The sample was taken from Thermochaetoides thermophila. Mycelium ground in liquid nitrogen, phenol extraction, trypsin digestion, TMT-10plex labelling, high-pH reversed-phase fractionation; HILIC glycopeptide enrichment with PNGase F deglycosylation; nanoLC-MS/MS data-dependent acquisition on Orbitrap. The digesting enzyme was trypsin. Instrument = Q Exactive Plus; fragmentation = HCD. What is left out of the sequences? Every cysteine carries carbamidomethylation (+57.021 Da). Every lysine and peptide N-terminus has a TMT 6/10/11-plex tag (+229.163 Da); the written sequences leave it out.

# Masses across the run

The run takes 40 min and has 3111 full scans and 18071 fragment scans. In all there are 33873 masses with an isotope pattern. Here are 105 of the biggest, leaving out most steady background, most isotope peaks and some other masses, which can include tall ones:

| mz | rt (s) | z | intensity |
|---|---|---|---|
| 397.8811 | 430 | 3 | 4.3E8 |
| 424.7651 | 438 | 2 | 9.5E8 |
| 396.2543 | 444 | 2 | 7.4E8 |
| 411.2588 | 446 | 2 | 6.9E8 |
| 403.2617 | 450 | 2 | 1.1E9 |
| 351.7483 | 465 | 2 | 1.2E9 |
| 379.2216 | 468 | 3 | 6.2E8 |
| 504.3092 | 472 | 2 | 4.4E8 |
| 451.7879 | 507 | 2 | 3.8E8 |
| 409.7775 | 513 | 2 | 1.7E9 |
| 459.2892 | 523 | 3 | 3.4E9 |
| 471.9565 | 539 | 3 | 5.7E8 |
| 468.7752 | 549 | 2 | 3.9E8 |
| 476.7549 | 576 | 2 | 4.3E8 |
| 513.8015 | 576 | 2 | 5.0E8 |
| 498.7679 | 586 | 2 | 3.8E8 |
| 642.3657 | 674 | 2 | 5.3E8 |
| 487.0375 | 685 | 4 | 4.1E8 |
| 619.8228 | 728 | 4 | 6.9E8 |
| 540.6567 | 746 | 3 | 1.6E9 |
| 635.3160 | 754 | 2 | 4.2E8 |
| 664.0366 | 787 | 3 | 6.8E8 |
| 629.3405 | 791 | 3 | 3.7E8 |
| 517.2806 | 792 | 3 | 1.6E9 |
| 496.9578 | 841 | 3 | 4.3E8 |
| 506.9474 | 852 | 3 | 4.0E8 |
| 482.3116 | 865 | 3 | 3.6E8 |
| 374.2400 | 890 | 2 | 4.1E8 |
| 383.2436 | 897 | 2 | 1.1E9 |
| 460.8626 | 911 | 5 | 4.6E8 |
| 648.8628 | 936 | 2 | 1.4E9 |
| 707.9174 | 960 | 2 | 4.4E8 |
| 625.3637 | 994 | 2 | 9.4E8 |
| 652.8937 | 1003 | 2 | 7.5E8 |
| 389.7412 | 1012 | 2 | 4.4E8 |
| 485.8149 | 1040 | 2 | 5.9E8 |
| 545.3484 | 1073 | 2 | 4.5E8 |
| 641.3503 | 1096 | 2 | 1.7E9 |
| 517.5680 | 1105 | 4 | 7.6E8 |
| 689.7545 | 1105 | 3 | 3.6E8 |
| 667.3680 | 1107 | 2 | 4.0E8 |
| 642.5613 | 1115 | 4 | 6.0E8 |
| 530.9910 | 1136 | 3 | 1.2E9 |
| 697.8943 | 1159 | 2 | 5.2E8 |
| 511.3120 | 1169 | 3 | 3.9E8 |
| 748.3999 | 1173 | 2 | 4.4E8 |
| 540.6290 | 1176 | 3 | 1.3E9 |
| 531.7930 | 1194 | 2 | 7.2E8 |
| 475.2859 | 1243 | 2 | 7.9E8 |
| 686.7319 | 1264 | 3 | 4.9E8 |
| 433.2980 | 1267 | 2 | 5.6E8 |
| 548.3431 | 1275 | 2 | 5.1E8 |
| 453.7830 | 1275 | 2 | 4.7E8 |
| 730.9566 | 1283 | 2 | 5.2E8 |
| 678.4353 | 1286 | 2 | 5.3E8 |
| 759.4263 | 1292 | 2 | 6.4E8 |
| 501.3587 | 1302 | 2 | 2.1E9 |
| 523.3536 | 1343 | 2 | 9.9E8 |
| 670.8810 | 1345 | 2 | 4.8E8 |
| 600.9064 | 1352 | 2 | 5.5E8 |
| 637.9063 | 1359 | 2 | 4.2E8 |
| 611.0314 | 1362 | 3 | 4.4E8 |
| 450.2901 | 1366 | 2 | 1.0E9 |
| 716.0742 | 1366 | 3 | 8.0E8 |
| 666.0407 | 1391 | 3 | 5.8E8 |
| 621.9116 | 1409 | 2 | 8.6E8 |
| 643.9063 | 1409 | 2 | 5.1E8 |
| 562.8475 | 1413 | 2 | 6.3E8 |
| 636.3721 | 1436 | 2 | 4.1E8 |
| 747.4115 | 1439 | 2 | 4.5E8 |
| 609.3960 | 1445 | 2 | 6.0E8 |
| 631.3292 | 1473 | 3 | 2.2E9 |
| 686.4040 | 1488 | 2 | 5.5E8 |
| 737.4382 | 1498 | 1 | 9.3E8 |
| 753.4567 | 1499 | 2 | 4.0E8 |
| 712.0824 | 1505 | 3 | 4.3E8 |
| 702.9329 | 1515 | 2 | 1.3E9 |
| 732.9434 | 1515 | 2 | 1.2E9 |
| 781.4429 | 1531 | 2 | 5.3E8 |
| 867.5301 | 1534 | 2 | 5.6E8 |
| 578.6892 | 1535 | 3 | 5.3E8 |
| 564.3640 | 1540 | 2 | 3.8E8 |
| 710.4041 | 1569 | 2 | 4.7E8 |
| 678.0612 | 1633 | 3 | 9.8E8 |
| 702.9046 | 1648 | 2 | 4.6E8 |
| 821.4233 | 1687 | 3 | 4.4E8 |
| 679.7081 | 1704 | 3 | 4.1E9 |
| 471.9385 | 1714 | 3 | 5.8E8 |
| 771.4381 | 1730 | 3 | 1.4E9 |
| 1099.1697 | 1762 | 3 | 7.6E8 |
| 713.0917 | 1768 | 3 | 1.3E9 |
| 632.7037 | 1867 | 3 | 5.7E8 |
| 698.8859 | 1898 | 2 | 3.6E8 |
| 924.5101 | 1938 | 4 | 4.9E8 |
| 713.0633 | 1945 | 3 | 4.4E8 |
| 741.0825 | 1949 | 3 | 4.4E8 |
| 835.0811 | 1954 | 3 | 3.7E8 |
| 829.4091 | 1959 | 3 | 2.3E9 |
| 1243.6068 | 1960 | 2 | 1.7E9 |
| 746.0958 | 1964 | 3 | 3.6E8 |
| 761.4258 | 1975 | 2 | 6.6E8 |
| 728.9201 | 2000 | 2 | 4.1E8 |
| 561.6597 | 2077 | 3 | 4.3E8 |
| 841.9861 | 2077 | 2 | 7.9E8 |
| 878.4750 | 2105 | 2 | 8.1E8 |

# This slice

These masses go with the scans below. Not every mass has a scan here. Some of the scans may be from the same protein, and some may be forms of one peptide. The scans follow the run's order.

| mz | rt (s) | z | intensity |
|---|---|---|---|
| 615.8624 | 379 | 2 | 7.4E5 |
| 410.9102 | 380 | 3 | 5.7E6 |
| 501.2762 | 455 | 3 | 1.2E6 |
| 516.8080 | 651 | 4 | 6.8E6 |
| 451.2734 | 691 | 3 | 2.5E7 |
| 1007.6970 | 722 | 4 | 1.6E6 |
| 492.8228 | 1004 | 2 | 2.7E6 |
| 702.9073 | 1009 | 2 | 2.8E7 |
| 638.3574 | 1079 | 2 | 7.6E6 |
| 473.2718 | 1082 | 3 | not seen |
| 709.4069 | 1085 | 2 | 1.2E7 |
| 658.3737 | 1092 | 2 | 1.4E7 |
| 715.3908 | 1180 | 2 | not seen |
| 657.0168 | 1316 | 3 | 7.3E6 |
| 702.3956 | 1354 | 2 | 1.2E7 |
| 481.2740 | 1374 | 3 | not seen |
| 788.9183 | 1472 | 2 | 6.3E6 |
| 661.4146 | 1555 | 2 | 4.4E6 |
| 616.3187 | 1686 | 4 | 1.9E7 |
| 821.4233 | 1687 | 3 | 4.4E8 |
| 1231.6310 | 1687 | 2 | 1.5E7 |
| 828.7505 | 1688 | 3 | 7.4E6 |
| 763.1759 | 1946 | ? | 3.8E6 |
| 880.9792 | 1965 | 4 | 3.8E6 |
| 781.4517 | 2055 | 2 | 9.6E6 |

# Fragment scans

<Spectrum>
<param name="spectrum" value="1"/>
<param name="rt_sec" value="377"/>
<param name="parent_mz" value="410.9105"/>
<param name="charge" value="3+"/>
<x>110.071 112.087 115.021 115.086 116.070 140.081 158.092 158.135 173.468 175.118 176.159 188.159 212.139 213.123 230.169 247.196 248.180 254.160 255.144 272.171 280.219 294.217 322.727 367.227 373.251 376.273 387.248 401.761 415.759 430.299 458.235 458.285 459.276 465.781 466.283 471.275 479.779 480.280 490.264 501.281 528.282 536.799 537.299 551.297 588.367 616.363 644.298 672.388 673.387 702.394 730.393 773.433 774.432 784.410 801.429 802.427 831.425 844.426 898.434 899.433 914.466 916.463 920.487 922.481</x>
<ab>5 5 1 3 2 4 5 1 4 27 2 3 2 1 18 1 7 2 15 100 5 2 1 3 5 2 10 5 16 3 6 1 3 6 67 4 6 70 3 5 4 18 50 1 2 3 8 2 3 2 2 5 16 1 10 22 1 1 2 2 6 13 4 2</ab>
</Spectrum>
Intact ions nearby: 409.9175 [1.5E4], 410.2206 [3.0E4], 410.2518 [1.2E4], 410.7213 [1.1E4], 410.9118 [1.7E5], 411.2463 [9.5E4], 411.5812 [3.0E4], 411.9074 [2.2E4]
Peak labels: 272.171 (y(2)) | 480.280 (b(5)^2) | 175.118 (y(1)) | 230.169 (whole tag) | 415.759 (b(4)^2) | 255.144 (y(2)-17) | 387.248 (b(3)^2) | 644.298 (y(6)) | 458.235 (y(4)) | 112.087 (imm R-17) | 158.092 (y(1)-17) | 471.275 (b(5)-18^2) | 254.160 (y(2)-18) | 294.217 (b(1)^2) | 322.727 (b(2)^2)
Proposed sequence: KGEGEPR [high]
Source protein: Thioredoxin-like fold domain-containing protein (CTHT_0055090, G0SBX0, Chaetomium thermophilum)

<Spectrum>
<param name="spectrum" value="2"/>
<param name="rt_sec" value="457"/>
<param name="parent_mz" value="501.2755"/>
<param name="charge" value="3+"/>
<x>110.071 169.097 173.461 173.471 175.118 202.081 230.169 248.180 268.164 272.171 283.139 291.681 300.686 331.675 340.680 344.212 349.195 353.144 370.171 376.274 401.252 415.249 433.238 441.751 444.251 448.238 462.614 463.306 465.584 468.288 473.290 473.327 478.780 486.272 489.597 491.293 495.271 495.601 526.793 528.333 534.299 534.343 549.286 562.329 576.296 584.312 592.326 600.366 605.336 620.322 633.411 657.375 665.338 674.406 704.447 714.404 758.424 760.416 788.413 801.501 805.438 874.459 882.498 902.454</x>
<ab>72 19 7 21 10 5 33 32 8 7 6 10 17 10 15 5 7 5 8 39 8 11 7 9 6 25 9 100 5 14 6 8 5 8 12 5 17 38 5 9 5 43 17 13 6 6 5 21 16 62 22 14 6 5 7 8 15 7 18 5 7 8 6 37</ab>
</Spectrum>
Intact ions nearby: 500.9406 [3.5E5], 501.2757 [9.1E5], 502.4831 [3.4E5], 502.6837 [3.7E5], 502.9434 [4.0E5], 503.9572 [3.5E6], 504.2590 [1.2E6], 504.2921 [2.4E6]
Peak labels: 463.306 (y(2)) | 110.071 (imm H) | 620.322 (b(3)) | 376.274 (y(1)) | 495.601 (prec-17^3) | 902.454 (b(6)) | 230.169 (whole tag) | 448.238 (b(1)) | 600.366 (y(3)) | 169.097 (int AP) | 788.413 (b(5)) | 300.686 (y(3)^2) | 495.271 (prec-18^3) | 549.286 (b(2)) | 291.681 (y(3)-18^2) | 441.751 (y(6)^2) | 714.404 (y(4)) | 874.459 (a(6)) | 760.416 (a(5)) | 433.238 (y(6)-17^2) | 349.195 (y(4)-17^2) | 882.498 (y(6)) | 283.139 (int PAN) | 592.326 (a(3))
Proposed sequence: W(diox)TAPANHSK [high]
Source protein: Phosphatidylethanolamine N-methyltransferase (CTHT_0033810, G0S5W0, Chaetomium thermophilum)

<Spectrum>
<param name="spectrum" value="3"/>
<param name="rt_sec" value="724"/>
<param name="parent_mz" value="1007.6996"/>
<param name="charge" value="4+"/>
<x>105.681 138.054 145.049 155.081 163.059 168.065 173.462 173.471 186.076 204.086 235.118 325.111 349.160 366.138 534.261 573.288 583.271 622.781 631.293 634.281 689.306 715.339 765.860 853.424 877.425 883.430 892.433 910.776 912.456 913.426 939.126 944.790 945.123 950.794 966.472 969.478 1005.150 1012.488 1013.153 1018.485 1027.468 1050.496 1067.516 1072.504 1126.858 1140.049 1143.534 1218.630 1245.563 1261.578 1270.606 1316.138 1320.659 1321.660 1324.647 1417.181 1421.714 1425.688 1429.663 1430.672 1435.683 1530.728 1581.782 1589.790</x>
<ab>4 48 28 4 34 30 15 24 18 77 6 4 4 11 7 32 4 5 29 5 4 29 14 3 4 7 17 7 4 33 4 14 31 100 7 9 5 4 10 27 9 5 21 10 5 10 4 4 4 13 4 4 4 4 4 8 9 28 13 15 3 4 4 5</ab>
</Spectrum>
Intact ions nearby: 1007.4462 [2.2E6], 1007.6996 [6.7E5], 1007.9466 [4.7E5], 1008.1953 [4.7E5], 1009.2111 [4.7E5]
Peak labels: 950.794 (Y1^3) | 204.086 (oxonium HexNAc) | 138.054 (oxonium HexNAc fragment) | 913.426 (y(7)) | 573.288 (y(4)) | 168.065 (oxonium HexNAc-2H2O) | 631.293 (y(10)^2) | 715.339 (y(12)^2) | 1425.688 (Y1^2) | 1018.485 (Y2^3) | 186.076 (oxonium HexNAc-H2O) | 892.433 (y(16)^2) | 1430.672 (y(12) isotope) | 765.860 (y(13)^2) | 1261.578 (y(10)) | 1429.663 (y(12)) | 366.138 (oxonium HexHexNAc) | 1072.504 (Y3^3) | 1027.468 (y(8)) | 883.430 (y(16)-18^2) | 235.118 (int PH) | 1050.496 (y(19)^2) | 622.781 (y(10)-17^2) | 349.160 (int PHN) | 1218.630 (b(10)) | 1530.728 (y(13)) | 155.081 (int PG)
Proposed sequence: GN(HexNAc2Hex6)FTNTPGVTPAPHNPQDHFNR picked at isotope +2 [high]
Source protein: Uncharacterized protein (CTHT_0064040, G0SEK2, Chaetomium thermophilum)

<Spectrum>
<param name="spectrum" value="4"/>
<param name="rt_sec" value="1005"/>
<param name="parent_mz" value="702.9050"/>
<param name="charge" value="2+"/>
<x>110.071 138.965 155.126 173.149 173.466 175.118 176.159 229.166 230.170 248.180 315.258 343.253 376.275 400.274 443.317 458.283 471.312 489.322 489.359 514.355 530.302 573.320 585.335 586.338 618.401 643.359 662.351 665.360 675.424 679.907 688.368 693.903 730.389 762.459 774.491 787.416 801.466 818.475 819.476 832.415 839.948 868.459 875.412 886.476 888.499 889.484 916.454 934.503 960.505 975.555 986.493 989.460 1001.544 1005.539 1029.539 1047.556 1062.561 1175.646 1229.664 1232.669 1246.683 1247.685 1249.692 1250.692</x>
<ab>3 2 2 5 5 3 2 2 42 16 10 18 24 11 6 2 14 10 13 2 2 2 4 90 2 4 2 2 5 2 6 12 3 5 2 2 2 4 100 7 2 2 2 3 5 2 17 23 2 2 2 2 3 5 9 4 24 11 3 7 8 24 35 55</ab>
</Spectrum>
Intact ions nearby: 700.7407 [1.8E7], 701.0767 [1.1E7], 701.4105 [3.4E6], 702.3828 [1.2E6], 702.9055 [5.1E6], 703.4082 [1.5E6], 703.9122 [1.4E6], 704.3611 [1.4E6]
Peak labels: 819.476 (y(6)) | 586.338 (b(4)) | 230.170 (whole tag) | 1062.561 (y(9)) | 376.275 (y(1)) | 934.503 (y(7)) | 343.253 (b(1)) | 916.454 (b(8)) | 471.312 (b(3)) | 489.359 (y(2)) | 693.903 (prec-18^2) | 400.274 (b(2)) | 315.258 (a(1)) | 1029.539 (b(9)) | 443.317 (a(3)) | 675.424 (y(4)) | 762.459 (y(5)) | 1005.539 (y(8)) | 643.359 (b(5)) | 730.389 (b(6)) | 1001.544 (a(9)) | 618.401 (y(3)) | 801.466 (y(6)-18) | 787.416 (b(7))
Proposed sequence: LGAN(deam)GSGEIK [very high]
Source protein: non-specific serine/threonine protein kinase (CTHT_0035130, G0S6P6, Chaetomium thermophilum)

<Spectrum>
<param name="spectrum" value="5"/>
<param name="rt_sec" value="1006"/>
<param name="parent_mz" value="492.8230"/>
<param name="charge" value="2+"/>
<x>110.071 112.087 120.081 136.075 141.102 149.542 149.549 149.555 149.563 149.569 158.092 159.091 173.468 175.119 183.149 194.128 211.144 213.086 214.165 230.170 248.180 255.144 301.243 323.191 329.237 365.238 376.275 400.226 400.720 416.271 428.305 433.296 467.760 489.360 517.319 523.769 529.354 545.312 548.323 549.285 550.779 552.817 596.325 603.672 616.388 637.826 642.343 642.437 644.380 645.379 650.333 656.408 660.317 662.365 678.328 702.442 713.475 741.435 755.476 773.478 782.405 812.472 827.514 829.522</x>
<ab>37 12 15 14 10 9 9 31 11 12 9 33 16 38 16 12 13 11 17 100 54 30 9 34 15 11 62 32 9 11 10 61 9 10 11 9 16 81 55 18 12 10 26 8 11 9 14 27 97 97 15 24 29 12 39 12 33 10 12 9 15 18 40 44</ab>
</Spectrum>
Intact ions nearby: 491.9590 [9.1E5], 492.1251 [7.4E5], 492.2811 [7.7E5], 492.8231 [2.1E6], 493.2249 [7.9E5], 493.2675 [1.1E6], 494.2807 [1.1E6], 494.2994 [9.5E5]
Peak labels: 230.170 (whole tag) | 175.119 (y(1)) | 713.475 (b(5)) | 255.144 (y(2)-17) | 642.437 (b(4)) | 656.408 (y(6)) | 529.354 (b(3)) | 329.237 (b(1)) | 112.087 (imm R-17) | 428.305 (b(2)) | 301.243 (a(1)) | 158.092 (y(1)-17)
Proposed sequence: VVTLAPR [moderate]
Source protein: Intermembrane lipid transfer protein VPS13 (VPS13, G0S3B8, Chaetomium thermophilum), if the peptide is right

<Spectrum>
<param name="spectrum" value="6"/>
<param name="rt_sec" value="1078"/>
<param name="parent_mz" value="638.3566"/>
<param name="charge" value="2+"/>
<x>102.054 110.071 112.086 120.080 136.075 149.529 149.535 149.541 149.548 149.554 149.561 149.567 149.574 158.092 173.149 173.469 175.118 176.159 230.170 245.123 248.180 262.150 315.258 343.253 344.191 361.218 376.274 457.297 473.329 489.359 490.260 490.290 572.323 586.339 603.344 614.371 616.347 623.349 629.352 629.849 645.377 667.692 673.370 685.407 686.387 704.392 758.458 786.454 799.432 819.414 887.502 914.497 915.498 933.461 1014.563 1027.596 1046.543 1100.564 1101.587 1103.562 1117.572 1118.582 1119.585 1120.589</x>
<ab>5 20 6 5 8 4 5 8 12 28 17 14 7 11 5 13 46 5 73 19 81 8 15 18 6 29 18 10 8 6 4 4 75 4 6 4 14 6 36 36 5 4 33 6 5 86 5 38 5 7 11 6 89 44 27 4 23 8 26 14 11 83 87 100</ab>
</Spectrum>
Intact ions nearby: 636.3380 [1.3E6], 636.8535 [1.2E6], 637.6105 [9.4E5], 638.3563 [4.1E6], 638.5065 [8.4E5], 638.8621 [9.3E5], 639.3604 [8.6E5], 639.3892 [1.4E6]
Peak labels: 915.498 (b(6)) | 704.392 (y(6)) | 572.323 (b(3)) | 230.170 (whole tag) | 175.118 (y(1)) | 933.461 (y(8)) | 786.454 (b(5)) | 629.849 (prec-17^2) | 629.352 (prec-18^2) | 673.370 (b(4)) | 361.218 (y(3)) | 1014.563 (b(7)) | 1101.587 (b(8)) | 245.123 (y(2)-17) | 343.253 (b(1)) | 315.258 (a(1)) | 158.092 (y(1)-17) | 887.502 (a(6)) | 457.297 (b(2)) | 262.150 (y(2)) | 819.414 (y(7)) | 603.344 (y(5)) | 344.191 (y(3)-17) | 112.086 (imm R-17) | 758.458 (a(5)) | 102.054 (imm E) | 686.387 (y(6)-18) | 645.377 (a(4)) | 490.260 (y(4))
Proposed sequence: LNDTLEVSR [very high]
Source protein: Adenylate cyclase (CTHT_0056850, G0SCD7, Chaetomium thermophilum)

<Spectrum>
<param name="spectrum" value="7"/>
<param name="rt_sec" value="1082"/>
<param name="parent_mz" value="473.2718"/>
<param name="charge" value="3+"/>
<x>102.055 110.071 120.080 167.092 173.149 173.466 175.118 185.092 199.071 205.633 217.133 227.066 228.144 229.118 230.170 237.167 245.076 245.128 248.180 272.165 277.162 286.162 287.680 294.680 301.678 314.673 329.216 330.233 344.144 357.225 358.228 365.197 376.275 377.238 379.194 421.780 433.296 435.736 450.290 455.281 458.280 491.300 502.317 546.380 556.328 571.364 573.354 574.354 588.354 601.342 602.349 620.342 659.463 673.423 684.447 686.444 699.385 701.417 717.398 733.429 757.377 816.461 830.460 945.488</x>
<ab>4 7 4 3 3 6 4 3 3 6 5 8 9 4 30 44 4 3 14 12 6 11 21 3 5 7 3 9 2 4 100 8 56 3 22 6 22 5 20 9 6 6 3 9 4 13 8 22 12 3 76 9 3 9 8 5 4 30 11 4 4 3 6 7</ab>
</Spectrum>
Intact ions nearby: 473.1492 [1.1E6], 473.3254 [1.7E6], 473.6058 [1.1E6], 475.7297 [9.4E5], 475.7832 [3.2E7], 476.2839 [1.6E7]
Peak labels: 358.228 (b(1)) | 602.349 (b(3)) | 376.275 (y(1)) | 237.167 (y(2)^2) | 230.170 (whole tag) | 701.417 (b(4)) | 574.354 (a(3)) | 588.354 (y(3)) | 717.398 (y(4)) | 455.281 (b(2)) | 330.233 (a(1)) | 673.423 (a(4)) | 227.066 (int ED-18) | 945.488 (b(6)) | 830.460 (b(5)) | 217.133 (int PF-28) | 120.080 (imm F) | 229.118 (int VE) | 699.385 (y(4)-18) | 102.055 (imm E) | 245.076 (int ED) | 245.128 (int PF) | 816.461 (y(5)) | 294.680 (y(3)^2) | 344.144 (int VED)
Proposed sequence: QPFVEDPK [very high]
Source protein: non-specific serine/threonine protein kinase (CTHT_0035130, G0S6P6, Chaetomium thermophilum)

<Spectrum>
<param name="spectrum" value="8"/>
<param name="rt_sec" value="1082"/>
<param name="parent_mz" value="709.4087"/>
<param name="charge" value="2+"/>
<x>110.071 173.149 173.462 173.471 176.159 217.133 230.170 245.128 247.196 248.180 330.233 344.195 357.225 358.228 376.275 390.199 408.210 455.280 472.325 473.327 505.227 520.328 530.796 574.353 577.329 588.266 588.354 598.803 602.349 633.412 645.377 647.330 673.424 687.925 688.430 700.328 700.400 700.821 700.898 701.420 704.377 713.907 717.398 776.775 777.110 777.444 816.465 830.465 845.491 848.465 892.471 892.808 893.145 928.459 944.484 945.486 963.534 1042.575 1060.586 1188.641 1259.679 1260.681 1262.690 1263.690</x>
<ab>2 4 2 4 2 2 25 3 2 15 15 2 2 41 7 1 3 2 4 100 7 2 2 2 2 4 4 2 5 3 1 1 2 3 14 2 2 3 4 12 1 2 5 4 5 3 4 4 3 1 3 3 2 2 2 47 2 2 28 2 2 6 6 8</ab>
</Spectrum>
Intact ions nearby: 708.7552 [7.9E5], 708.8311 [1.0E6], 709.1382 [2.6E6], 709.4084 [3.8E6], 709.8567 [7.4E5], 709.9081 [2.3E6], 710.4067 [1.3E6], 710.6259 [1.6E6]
Same neutral mass as scan 7, in a different charge state and at about the same time. Shared peaks include that scan's b(3), b(4), b(5), b(6), y(1), y(3), y(4) and y(5).
Peak labels: 473.327 (y(2)) | 945.486 (b(6)) | 358.228 (b(1)) | 1060.586 (y(7)) | 230.170 (whole tag) | 330.233 (a(1)) | 701.420 (b(4)) | 376.275 (y(1)) | 717.398 (y(4)) | 602.349 (b(3)) | 830.465 (b(5)) | 588.354 (y(3)) | 816.465 (y(5)) | 588.266 (int PFVED) | 700.898 (prec-17^2) | 245.128 (int PF) | 530.796 (y(7)^2) | 700.400 (prec-18^2) | 928.459 (b(6)-17) | 673.424 (a(4)) | 1042.575 (y(7)-18) | 344.195 (int PFV) | 574.353 (a(3)) | 963.534 (y(6)) | 217.133 (int PF-28) | 455.280 (b(2))
Proposed sequence: QPFVEDPK [very high]
Source protein: non-specific serine/threonine protein kinase (CTHT_0035130, G0S6P6, Chaetomium thermophilum)

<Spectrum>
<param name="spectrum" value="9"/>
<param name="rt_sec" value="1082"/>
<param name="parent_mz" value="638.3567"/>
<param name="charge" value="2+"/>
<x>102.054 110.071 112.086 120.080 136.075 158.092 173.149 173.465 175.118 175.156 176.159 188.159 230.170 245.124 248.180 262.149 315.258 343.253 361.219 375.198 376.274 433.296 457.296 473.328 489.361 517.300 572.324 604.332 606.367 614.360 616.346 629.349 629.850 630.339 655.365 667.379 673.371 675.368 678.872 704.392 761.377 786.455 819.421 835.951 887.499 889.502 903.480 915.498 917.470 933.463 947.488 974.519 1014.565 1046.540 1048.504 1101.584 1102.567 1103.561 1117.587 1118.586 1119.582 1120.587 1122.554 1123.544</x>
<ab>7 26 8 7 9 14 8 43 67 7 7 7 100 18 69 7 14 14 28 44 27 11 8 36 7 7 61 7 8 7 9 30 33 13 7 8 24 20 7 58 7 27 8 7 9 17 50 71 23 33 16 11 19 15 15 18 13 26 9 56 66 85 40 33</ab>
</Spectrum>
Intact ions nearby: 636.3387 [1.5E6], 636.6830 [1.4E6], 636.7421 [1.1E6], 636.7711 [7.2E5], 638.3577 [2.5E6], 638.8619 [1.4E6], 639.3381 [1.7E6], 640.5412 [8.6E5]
Same precursor as scan 6 and at about the same time. The peaks in common include that scan's b(6), b(7), y(1), y(2), y(3), y(6), y(7) and y(8).
Peak labels: 230.170 (whole tag) | 915.498 (b(6)) | 175.118 (y(1)) | 572.324 (b(3)) | 704.392 (y(6)) | 629.850 (prec-17^2) | 933.463 (y(8)) | 629.349 (prec-18^2) | 361.219 (y(3)) | 786.455 (b(5)) | 673.371 (b(4)) | 1014.565 (b(7)) | 245.124 (y(2)-17) | 315.258 (a(1)) | 343.253 (b(1)) | 158.092 (y(1)-17) | 887.499 (a(6)) | 457.296 (b(2)) | 819.421 (y(7)) | 112.086 (imm R-17) | 655.365 (b(4)-18) | 102.054 (imm E) | 262.149 (y(2))
Proposed sequence: LNDTLEVSR [very high]
Source protein: Adenylate cyclase (CTHT_0056850, G0SCD7, Chaetomium thermophilum)

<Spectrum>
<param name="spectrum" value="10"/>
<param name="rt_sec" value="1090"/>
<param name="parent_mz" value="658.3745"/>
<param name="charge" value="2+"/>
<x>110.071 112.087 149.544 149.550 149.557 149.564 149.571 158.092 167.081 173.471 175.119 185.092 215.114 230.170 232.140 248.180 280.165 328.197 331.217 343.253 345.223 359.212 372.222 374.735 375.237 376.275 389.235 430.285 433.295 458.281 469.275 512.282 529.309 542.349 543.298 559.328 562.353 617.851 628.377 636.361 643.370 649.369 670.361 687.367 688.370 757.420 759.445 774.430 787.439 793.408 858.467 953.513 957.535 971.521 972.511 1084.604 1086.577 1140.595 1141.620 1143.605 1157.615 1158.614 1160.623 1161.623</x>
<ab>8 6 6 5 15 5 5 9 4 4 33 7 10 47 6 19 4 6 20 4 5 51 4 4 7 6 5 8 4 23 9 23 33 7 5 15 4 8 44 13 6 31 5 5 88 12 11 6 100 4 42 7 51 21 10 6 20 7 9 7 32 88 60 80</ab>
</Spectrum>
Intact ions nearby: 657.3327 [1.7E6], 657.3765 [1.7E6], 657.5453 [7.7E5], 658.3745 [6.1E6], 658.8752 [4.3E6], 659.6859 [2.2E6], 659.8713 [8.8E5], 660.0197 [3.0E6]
Peak labels: 787.439 (b(5)) | 688.370 (b(4)) | 359.212 (b(1)) | 957.535 (y(9)) | 230.170 (whole tag) | 628.377 (y(6)) | 858.467 (y(8)) | 175.119 (y(1)) | 529.309 (y(5)) | 649.369 (prec-18^2) | 458.281 (b(2)) | 512.282 (y(5)-17) | 971.521 (b(7)) | 331.217 (a(1)) | 559.328 (b(3)) | 757.420 (y(7)) | 759.445 (a(5)) | 215.114 (y(2)-17) | 158.092 (y(1)-17) | 1141.620 (b(9)) | 430.285 (a(2)) | 953.513 (b(7)-18) | 185.092 (int PS) | 112.087 (imm R-17) | 1084.604 (b(8)) | 232.140 (y(2)) | 328.197 (y(3)-17) | 670.361 (b(4)-18) | 345.223 (y(3)) | 167.081 (int PS-18)
Proposed sequence: EVTEVPSLGR [very high]
Source protein: Phosphatidylethanolamine N-methyltransferase (CTHT_0033810, G0S5W0, Chaetomium thermophilum)

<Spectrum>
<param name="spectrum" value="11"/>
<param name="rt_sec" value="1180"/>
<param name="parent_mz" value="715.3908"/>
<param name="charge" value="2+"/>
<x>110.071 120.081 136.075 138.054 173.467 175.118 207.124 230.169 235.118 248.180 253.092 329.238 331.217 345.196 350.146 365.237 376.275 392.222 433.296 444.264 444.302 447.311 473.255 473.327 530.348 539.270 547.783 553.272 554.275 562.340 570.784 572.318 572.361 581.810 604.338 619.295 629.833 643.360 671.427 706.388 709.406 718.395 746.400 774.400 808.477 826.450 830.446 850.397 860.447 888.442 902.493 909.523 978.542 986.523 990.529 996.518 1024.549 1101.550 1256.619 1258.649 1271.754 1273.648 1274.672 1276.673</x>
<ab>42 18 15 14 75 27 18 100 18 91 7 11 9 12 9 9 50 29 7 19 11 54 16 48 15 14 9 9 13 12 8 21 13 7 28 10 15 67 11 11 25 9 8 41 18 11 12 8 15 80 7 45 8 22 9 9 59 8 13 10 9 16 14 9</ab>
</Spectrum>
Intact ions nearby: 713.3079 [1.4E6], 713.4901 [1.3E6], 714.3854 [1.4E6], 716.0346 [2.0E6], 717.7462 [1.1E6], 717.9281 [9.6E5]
Peak labels: 230.169 (whole tag) | 604.338 (y(5)) | 175.118 (y(1)) | 986.523 (y(9)) | 444.264 (b(2)) | 826.450 (b(6)) | 329.238 (b(1)) | 706.388 (prec-18^2) | 996.518 (b(8)-18) | 1101.550 (y(10))
Proposed sequence: VDGPLDSTLQR [low]
Source protein: Adenylate cyclase (CTHT_0056850, G0SCD7, Chaetomium thermophilum), if the peptide is right

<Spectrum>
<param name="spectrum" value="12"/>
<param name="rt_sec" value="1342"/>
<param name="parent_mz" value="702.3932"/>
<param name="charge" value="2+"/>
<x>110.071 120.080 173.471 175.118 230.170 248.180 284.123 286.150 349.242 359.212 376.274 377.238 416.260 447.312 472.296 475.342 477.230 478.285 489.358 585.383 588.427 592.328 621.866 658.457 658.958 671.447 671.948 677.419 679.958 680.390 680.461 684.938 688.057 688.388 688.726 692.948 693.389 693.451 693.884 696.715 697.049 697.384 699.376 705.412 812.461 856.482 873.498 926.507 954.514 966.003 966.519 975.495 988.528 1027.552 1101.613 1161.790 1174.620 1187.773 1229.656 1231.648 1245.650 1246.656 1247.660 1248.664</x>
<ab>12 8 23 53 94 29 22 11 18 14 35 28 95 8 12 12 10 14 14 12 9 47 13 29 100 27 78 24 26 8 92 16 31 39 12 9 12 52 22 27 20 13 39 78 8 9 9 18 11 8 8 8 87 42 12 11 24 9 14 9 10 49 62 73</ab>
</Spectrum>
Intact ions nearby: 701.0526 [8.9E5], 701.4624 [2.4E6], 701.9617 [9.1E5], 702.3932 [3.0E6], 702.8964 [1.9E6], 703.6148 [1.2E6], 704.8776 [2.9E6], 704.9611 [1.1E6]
Peak labels: 416.260 (y(3)) | 230.170 (whole tag) | 988.528 (b(7)) | 705.412 (b(4)) | 175.118 (y(1)) | 592.328 (b(3)) | 1027.552 (y(9)) | 699.376 (y(6)) | 688.388 (b(4)-17) | 377.238 (b(1)) | 677.419 (a(4)) | 284.123 (int PAD) | 693.884 (prec-17^2) | 926.507 (y(8)) | 349.242 (a(1)) | 478.285 (b(2)) | 1101.613 (b(8)) | 693.389 (prec-18^2) | 286.150 (y(2)-17) | 873.498 (b(6)) | 856.482 (b(6)-17) | 812.461 (y(7)) | 120.080 (imm F)
Proposed sequence: FTNLPADIQR [very high]
Source protein: Adenylate cyclase (CTHT_0056850, G0SCD7, Chaetomium thermophilum)

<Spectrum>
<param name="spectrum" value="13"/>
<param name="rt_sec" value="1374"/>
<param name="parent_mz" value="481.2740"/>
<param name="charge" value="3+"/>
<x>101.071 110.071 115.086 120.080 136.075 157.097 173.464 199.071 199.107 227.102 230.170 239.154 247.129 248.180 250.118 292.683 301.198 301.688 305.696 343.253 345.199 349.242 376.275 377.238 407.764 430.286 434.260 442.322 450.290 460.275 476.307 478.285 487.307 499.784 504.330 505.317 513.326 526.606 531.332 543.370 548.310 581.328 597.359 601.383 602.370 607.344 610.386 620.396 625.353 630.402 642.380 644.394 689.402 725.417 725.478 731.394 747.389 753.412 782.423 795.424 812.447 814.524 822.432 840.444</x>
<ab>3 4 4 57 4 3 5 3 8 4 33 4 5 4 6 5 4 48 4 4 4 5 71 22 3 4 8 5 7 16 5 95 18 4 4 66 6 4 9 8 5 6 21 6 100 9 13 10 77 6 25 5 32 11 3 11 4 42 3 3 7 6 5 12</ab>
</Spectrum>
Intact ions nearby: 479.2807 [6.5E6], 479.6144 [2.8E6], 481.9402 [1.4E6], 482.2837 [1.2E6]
Peak labels: 602.370 (y(3)) | 478.285 (b(2)) | 625.353 (b(3)) | 376.275 (y(1)) | 505.317 (y(2)) | 120.080 (imm F) | 301.688 (y(3)^2) | 753.412 (b(4)) | 230.170 (whole tag) | 689.402 (y(4)) | 377.238 (b(1)) | 597.359 (a(3)) | 487.307 (y(2)-18) | 460.275 (b(2)-18) | 840.444 (b(5)) | 725.417 (a(4)) | 607.344 (b(3)-18) | 199.107 (int PE-28) | 450.290 (a(2)) | 812.447 (a(5)) | 349.242 (a(1)) | 292.683 (y(3)-18^2) | 822.432 (b(5)-18) | 227.102 (int PE) | 101.071 (imm Q)
Proposed sequence: FTFQSPEK [very high]
Source protein: non-specific serine/threonine protein kinase (CTHT_0035130, G0S6P6, Chaetomium thermophilum)

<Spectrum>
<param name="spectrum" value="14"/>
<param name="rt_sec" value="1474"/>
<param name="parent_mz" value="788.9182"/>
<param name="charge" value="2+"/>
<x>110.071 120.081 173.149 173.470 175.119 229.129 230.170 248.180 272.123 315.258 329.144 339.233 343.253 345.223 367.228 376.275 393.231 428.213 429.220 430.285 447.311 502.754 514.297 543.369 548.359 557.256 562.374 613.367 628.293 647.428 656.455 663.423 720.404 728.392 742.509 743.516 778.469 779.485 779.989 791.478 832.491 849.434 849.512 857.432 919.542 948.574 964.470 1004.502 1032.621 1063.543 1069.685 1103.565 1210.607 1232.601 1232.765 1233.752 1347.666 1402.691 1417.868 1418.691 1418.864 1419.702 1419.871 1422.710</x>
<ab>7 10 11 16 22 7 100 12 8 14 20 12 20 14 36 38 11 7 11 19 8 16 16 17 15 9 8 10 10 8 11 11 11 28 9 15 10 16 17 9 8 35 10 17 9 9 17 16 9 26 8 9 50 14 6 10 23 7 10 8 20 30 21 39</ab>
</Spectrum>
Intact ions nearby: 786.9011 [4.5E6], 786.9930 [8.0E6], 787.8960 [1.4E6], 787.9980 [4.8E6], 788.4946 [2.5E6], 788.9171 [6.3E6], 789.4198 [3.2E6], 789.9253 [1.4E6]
Peak labels: 230.170 (whole tag) | 1210.607 (y(10)) | 367.228 (b(1)) | 728.392 (b(4)) | 1063.543 (y(9)) | 175.119 (y(1)) | 964.470 (y(8)) | 857.432 (b(5)) | 514.297 (b(2)) | 502.754 (b(6)^2) | 1004.502 (b(6)) | 345.223 (y(3)) | 1232.601 (b(8)) | 339.233 (a(1)) | 429.220 (b(5)^2) | 720.404 (y(6)) | 120.081 (imm F) | 613.367 (b(3)) | 1103.565 (b(7)) | 110.071 (imm H) | 229.129 (y(2)-17)
Proposed sequence: HFVDEFVEVAR [very high]
Source protein: Phosphatidylethanolamine N-methyltransferase (CTHT_0033810, G0S5W0, Chaetomium thermophilum)

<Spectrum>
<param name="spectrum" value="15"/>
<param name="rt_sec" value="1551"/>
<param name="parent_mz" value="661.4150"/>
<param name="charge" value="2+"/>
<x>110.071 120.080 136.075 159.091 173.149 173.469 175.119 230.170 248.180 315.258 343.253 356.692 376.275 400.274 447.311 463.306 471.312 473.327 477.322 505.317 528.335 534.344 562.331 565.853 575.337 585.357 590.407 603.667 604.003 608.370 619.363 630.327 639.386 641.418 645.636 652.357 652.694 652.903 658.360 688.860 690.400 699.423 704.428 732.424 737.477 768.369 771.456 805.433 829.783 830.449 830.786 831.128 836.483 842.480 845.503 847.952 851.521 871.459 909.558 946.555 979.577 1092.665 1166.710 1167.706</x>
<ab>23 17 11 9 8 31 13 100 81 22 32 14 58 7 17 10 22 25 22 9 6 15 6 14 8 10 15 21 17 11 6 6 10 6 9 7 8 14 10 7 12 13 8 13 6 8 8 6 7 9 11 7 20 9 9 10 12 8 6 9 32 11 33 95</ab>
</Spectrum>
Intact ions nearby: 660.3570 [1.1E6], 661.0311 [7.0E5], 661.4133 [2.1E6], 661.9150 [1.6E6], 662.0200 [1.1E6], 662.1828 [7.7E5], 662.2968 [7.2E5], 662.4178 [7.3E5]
Peak labels: 230.170 (whole tag) | 376.275 (y(1)) | 343.253 (b(1)) | 979.577 (y(7)) | 471.312 (b(3)) | 315.258 (a(1)) | 477.322 (y(2)) | 120.080 (imm F) | 590.407 (y(3)) | 652.903 (prec-17^2) | 732.424 (b(5)) | 851.521 (y(5)) | 585.357 (b(4)) | 946.555 (b(7)) | 845.503 (b(6)) | 704.428 (a(5)) | 400.274 (b(2)) | 737.477 (y(4))
Proposed sequence: IGANFLTK [very high]
Source protein: Peptidase A1 domain-containing protein (CTHT_0021410, G0S3I8, Chaetomium thermophilum)

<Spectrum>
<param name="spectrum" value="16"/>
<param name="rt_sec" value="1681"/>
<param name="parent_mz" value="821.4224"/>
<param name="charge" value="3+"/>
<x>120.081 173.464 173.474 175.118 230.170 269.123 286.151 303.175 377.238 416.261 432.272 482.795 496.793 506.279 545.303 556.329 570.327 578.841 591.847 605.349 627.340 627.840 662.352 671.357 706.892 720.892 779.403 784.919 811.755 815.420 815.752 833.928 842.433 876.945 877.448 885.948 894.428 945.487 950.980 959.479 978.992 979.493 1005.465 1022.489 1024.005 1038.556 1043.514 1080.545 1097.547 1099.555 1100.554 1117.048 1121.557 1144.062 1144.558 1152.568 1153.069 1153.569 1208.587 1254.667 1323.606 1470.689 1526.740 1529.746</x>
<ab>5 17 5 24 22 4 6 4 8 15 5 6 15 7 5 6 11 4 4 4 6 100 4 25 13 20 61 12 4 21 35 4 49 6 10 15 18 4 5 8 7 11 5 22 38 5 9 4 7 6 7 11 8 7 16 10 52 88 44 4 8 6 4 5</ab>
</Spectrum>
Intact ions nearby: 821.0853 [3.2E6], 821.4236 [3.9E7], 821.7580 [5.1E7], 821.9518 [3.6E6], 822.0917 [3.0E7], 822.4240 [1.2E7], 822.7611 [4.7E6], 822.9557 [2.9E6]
Peak labels: 627.840 (b(6)^2) | 779.403 (y(6)) | 842.433 (b(10)^2) | 1208.587 (y(10)) | 1024.005 (b(13)^2) | 815.752 (prec-17^3) | 671.357 (b(7)^2) | 175.118 (y(1)) | 230.170 (whole tag) | 1022.489 (y(8)) | 815.420 (prec-18^3) | 720.892 (b(8)^2) | 894.428 (y(7)) | 885.948 (b(11)^2) | 496.793 (b(4)^2) | 416.261 (y(3)) | 784.919 (b(9)^2) | 570.327 (b(5)^2) | 979.493 (y(14)^2 isotope) | 877.448 (b(11)-18^2 isotope) | 1043.514 (y(15)^2) | 377.238 (b(1)) | 1323.606 (y(11)) | 959.479 (b(12)^2) | 1121.557 (y(9)) | 978.992 (y(14)^2) | 506.279 (b(2)) | 876.945 (b(11)-18^2) | 286.151 (y(2)-17) | 1470.689 (y(12)) | 432.272 (b(3)^2) | 545.303 (y(4)) | 1005.465 (y(8)-17) | 120.081 (imm F) | 1080.545 (b(14)^2) | 662.352 (b(7)-18^2) | 1254.667 (b(6)) | 303.175 (y(2))
Proposed sequence: FEKEFDSVQDSFELQR [very high]
Source protein: Cytochrome c oxidase subunit 6, mitochondrial (CTHT_0028390, G0S7J7, Chaetomium thermophilum)

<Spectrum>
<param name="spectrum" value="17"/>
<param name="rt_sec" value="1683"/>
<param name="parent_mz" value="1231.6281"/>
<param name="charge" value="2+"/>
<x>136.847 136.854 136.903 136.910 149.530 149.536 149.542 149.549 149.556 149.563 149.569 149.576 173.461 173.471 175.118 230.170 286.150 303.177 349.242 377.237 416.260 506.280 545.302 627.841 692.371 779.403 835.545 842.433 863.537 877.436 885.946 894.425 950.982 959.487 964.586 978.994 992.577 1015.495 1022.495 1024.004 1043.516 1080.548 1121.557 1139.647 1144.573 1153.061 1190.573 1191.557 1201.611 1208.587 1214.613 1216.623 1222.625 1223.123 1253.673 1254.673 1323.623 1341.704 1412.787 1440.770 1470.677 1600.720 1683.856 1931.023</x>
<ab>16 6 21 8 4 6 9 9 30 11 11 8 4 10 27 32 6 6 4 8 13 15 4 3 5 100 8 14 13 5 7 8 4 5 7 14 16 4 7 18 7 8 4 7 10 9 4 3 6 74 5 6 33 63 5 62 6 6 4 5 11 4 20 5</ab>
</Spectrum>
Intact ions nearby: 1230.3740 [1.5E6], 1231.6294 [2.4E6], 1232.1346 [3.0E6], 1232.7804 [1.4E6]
The same neutral mass as scan 16, in a different charge state and at about the same time. Recurring here: that scan's y(7), y(8), y(9), y(10), y(11), y(12), y(14)^2 and y(15)^2.
Peak labels: 779.403 (y(6)) | 1208.587 (y(10)) | 1223.123 (prec-17^2) | 1254.673 (b(6)) | 1222.625 (prec-18^2) | 230.170 (whole tag) | 175.118 (y(1)) | 1683.856 (b(10)) | 1024.004 (b(13)^2) | 992.577 (b(4)) | 506.280 (b(2)) | 842.433 (b(10)^2) | 978.994 (y(14)^2) | 416.260 (y(3)) | 863.537 (b(3)) | 1470.677 (y(12)) | 1144.573 (b(15)^2) | 894.425 (y(7)) | 1080.548 (b(14)^2) | 377.237 (b(1)) | 835.545 (a(3)) | 885.946 (b(11)^2) | 1022.495 (y(8)) | 964.586 (a(4)) | 1139.647 (b(5)) | 1043.516 (y(15)^2) | 286.150 (y(2)-17) | 1341.704 (b(7)) | 1323.623 (y(11)) | 303.177 (y(2)) | 959.487 (b(12)^2) | 1440.770 (b(8)) | 877.436 (b(11)-17^2) | 692.371 (y(5)) | 349.242 (a(1)) | 545.302 (y(4)) | 1015.495 (b(13)-17^2) | 1121.557 (y(9)) | 1190.573 (y(10)-18) | 1412.787 (a(8)) | 1191.557 (y(10)-17)
Proposed sequence: FEKEFDSVQDSFELQR [very high]
Source protein: Cytochrome c oxidase subunit 6, mitochondrial (CTHT_0028390, G0S7J7, Chaetomium thermophilum)

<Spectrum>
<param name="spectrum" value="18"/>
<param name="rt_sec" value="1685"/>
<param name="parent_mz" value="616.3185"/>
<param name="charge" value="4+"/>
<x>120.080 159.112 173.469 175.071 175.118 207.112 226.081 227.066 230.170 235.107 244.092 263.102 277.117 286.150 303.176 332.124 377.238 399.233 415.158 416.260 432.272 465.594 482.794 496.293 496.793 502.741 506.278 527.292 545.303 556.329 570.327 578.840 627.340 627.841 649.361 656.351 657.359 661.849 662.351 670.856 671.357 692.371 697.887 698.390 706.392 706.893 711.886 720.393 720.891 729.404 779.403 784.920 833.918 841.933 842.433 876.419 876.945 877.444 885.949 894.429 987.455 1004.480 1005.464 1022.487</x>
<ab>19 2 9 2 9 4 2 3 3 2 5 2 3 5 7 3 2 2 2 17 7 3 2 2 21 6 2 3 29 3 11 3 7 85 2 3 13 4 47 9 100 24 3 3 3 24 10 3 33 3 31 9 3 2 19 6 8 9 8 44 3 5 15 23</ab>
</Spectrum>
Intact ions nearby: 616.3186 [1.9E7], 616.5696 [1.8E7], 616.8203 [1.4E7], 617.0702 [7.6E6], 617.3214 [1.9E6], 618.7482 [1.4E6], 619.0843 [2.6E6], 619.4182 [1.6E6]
The same neutral mass as scan 16, at another charge and at about the same time. Shared peaks include scan 16's b(11)^2, y(1), y(2), y(3), y(4), y(6), y(7) and y(8).
Peak labels: 671.357 (b(7)^2) | 627.841 (b(6)^2) | 662.351 (b(7)-18^2) | 894.429 (y(7)) | 720.891 (b(8)^2) | 779.403 (y(6)) | 545.303 (y(4)) | 692.371 (y(5)) | 1022.487 (y(8)) | 496.793 (b(4)^2) | 120.080 (imm F) | 842.433 (b(10)^2) | 416.260 (y(3)) | 1005.464 (y(8)-17) | 570.327 (b(5)^2) | 711.886 (b(8)-18^2) | 877.444 (b(11)-18^2 isotope) | 784.920 (b(9)^2) | 175.118 (y(1)) | 876.945 (b(11)-18^2) | 885.949 (b(11)^2) | 432.272 (b(3)^2) | 303.176 (y(2)) | 502.741 (y(8)-18^2) | 876.419 (y(7)-18) | 244.092 (int QD) | 1004.480 (y(8)-18) | 286.150 (y(2)-17) | 207.112 (int SF-28) | 527.292 (y(4)-18) | 230.170 (whole tag) | 277.117 (int EF) | 833.918 (b(10)-17^2) | 399.233 (y(3)-17) | 506.278 (b(2)) | 263.102 (int FD) | 235.107 (int SF) | 377.238 (b(1))
Proposed sequence: FEKEFDSVQDSFELQR [very high]
Source protein: Cytochrome c oxidase subunit 6, mitochondrial (CTHT_0028390, G0S7J7, Chaetomium thermophilum)

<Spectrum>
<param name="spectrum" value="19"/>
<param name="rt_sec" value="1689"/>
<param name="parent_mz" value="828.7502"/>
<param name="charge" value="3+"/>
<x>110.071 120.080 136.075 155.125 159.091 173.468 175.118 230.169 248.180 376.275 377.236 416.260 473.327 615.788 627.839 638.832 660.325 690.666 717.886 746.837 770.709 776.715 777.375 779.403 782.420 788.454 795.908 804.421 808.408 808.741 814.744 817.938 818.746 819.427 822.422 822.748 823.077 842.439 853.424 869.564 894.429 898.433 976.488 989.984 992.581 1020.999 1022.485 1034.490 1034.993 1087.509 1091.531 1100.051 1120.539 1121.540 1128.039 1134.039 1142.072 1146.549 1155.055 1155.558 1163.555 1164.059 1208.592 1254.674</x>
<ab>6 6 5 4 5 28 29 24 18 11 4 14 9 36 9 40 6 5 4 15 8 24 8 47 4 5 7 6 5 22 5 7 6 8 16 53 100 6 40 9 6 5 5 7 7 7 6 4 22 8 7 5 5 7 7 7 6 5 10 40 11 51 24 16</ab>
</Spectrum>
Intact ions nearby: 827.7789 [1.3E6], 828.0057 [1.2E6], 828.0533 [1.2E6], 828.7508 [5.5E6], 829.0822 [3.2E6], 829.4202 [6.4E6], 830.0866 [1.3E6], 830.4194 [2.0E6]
Relative to scan 16, the neutral mass is about 21.98 Da heavier. Shared peaks include scan 16's b(1), y(1), y(3), y(6), y(7), y(8) and y(10). Shifted by that mass, divided by the ion's charge: that scan's b(6)^2 to 638.832, b(9)^2 to 795.908, b(10)^2 to 853.424, b(13)^2 to 1034.993, b(14)^2 to 1091.531.
Peak labels: 823.077 (prec-17^3) | 822.748 (prec-18^3) | 779.403 (y(6)) | 1155.558 (b(15)^2) | 638.832 (b(6)^2) | 853.424 (b(10)^2) | 175.118 (y(1)) | 230.169 (whole tag) | 1208.592 (y(10)) | 1034.993 (b(13)^2) | 746.837 (y(12)^2) | 416.260 (y(3)) | 992.581 (b(4)) | 795.908 (b(9)^2) | 989.984 (y(14)^2) | 1091.531 (b(14)^2) | 894.429 (y(7)) | 120.080 (imm F) | 660.325 (y(14)^3) | 1022.485 (y(8)) | 1146.549 (b(15)-18^2) | 377.236 (b(1))
Proposed sequence: FEKEFDSVQDSFELQR with a sodium ion in place of a proton (+21.982 Da); the site is not settled [high]
Source protein: Cytochrome c oxidase subunit 6, mitochondrial (CTHT_0028390, G0S7J7, Chaetomium thermophilum)

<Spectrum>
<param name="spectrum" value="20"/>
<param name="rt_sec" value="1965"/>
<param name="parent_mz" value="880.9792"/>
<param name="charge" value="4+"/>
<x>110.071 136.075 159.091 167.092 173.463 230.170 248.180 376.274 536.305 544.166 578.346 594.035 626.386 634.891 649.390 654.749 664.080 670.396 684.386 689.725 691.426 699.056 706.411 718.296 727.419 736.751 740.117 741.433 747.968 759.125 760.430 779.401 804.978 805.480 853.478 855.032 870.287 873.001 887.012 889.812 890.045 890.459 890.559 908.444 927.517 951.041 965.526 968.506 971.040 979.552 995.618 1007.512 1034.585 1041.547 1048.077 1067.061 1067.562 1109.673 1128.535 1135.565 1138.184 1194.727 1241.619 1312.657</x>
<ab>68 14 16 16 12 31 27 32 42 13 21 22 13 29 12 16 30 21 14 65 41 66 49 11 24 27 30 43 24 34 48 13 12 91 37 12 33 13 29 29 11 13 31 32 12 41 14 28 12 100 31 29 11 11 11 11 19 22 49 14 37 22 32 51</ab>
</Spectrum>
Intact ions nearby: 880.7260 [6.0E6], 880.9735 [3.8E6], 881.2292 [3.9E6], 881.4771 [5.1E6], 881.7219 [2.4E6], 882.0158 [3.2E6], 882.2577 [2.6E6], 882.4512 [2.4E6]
Peak labels: 979.552 (b(13)^2) | 805.480 (b(10)^2) | 110.071 (imm H) | 699.056 (b(14)^3) | 1312.657 (y(9)) | 706.411 (y(4)) | 1128.535 (y(7)) | 760.430 (b(16)^3) | 536.305 (y(2)) | 951.041 (b(12)^2) | 691.426 (b(8)^2) | 853.478 (y(5)) | 1241.619 (y(8)) | 376.274 (y(1)) | 230.170 (whole tag) | 887.012 (b(11)^2) | 889.812 (b(19)^3) | 968.506 (y(6)) | 736.751 (b(15)^3) | 747.968 (b(9)^2) | 578.346 (b(6)^2) | 136.075 (imm Y) | 649.390 (y(3)) | 971.040 (b(13)-17^2) | 1048.077 (b(14)^2)
Proposed sequence: DLKPENILLDYQGHIALCDFGLCK picked at isotope +1 [very high]
Source protein: non-specific serine/threonine protein kinase (CTHT_0035130, G0S6P6, Chaetomium thermophilum)

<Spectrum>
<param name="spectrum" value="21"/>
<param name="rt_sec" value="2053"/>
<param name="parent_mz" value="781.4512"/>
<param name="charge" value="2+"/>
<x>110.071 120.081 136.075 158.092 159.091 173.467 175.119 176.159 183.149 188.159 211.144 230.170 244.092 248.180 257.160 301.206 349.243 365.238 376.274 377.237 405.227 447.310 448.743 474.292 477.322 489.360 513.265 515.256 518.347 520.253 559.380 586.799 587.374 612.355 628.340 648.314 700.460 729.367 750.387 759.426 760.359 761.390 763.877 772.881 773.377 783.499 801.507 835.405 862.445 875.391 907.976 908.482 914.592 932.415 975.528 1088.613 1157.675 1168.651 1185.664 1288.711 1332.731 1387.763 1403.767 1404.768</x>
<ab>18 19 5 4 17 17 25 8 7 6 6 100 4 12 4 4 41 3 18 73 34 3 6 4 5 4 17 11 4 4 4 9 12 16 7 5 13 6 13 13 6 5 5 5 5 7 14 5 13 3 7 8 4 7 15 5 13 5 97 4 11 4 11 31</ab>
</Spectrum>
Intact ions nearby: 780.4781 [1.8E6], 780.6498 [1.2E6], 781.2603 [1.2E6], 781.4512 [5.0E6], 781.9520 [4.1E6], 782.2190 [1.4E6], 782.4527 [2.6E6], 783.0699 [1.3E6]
Peak labels: 230.170 (whole tag) | 1185.664 (y(10)) | 377.237 (b(1)) | 349.243 (a(1)) | 405.227 (y(3)) | 175.119 (y(1)) | 120.081 (imm F) | 975.528 (y(8)) | 801.507 (b(5)) | 1157.675 (b(8)) | 862.445 (y(7)) | 700.460 (b(4)) | 587.374 (b(3)) | 183.149 (int PI-28) | 783.499 (b(5)-18) | 211.144 (int PI) | 648.314 (y(5)) | 1088.613 (y(9)) | 761.390 (y(6)) | 914.592 (b(6)) | 559.380 (a(3)) | 474.292 (b(2)) | 158.092 (y(1)-17) | 1288.711 (b(9)) | 257.160 (y(2)-17) | 520.253 (y(4)) | 244.092 (int QD)
Proposed sequence: FPILTIQDMVR [very high]
Source protein: Homoserine O-acetyltransferase-like protein (CTHT_0004280, G0RZU9, Chaetomium thermophilum)

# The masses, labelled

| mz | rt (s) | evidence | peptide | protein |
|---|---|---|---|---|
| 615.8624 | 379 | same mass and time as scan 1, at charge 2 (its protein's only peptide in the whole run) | KGEGEPR | Thioredoxin-like fold domain-containing protein (G0SBX0) (rests on one peptide) |
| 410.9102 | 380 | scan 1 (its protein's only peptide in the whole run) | KGEGEPR | Thioredoxin-like fold domain-containing protein (G0SBX0) (rests on one peptide) |
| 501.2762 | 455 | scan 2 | W(diox)TAPANHSK | Phosphatidylethanolamine N-methyltransferase (G0S5W0) |
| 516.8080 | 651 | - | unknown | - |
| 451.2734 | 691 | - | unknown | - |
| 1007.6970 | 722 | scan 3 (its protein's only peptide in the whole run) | GN(HexNAc2Hex6)FTNTPGVTPAPHNPQDHFNR picked at isotope +2 | Uncharacterized protein (G0SEK2) (rests on one peptide) |
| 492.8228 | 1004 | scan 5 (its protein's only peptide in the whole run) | VVTLAPR (uncertain) | VPS13, if the peptide is right (rests on one peptide) |
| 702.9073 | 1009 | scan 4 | LGAN(deam)GSGEIK | non-specific serine/threonine protein kinase (G0S6P6) |
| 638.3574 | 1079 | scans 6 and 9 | LNDTLEVSR | Adenylate cyclase (G0SCD7) |
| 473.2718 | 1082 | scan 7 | QPFVEDPK | non-specific serine/threonine protein kinase (G0S6P6) |
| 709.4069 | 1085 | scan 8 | QPFVEDPK | non-specific serine/threonine protein kinase (G0S6P6) |
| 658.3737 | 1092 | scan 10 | EVTEVPSLGR | Phosphatidylethanolamine N-methyltransferase (G0S5W0) |
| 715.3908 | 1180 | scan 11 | VDGPLDSTLQR (only a guess) | Adenylate cyclase (G0SCD7), if the peptide is right |
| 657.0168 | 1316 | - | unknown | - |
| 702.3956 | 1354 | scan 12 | FTNLPADIQR | Adenylate cyclase (G0SCD7) |
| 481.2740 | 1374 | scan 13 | FTFQSPEK | non-specific serine/threonine protein kinase (G0S6P6) |
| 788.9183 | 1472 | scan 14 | HFVDEFVEVAR | Phosphatidylethanolamine N-methyltransferase (G0S5W0) |
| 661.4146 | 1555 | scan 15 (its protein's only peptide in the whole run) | IGANFLTK | Peptidase A1 domain-containing protein (G0S3I8) (rests on one peptide) |
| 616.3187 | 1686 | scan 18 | FEKEFDSVQDSFELQR | Cytochrome c oxidase subunit 6, mitochondrial (G0S7J7) |
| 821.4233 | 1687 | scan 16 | FEKEFDSVQDSFELQR | Cytochrome c oxidase subunit 6, mitochondrial (G0S7J7) |
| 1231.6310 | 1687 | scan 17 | FEKEFDSVQDSFELQR | Cytochrome c oxidase subunit 6, mitochondrial (G0S7J7) |
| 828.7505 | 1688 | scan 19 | FEKEFDSVQDSFELQR with a sodium ion in place of a proton (+21.982 Da) (unlocalised) | Cytochrome c oxidase subunit 6, mitochondrial (G0S7J7) |
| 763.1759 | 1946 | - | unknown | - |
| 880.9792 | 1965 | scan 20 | DLKPENILLDYQGHIALCDFGLCK picked at isotope +1 | non-specific serine/threonine protein kinase (G0S6P6) |
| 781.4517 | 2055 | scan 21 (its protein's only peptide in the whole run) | FPILTIQDMVR | Homoserine O-acetyltransferase-like protein (G0RZU9) (rests on one peptide) |

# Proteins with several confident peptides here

- Scans 2, 10 and 14: 3 peptides of Phosphatidylethanolamine N-methyltransferase (CTHT_0033810, G0S5W0, Chaetomium thermophilum). These scans cover residues 636-646, 733-741 and 757-766 of its 959 residues.
- Scans 4, 7, 8, 13 and 20: 4 peptides of non-specific serine/threonine protein kinase (CTHT_0035130, G0S6P6, Chaetomium thermophilum). These scans cover residues 229-236, 357-364, 415-438 and 535-544 of its 637 residues.
- Scans 6, 9 and 12: 2 peptides of Adenylate cyclase (CTHT_0056850, G0SCD7, Chaetomium thermophilum). These scans cover residues 1345-1354 and 1636-1644 of its 2211 residues. Scan 11 may belong here too.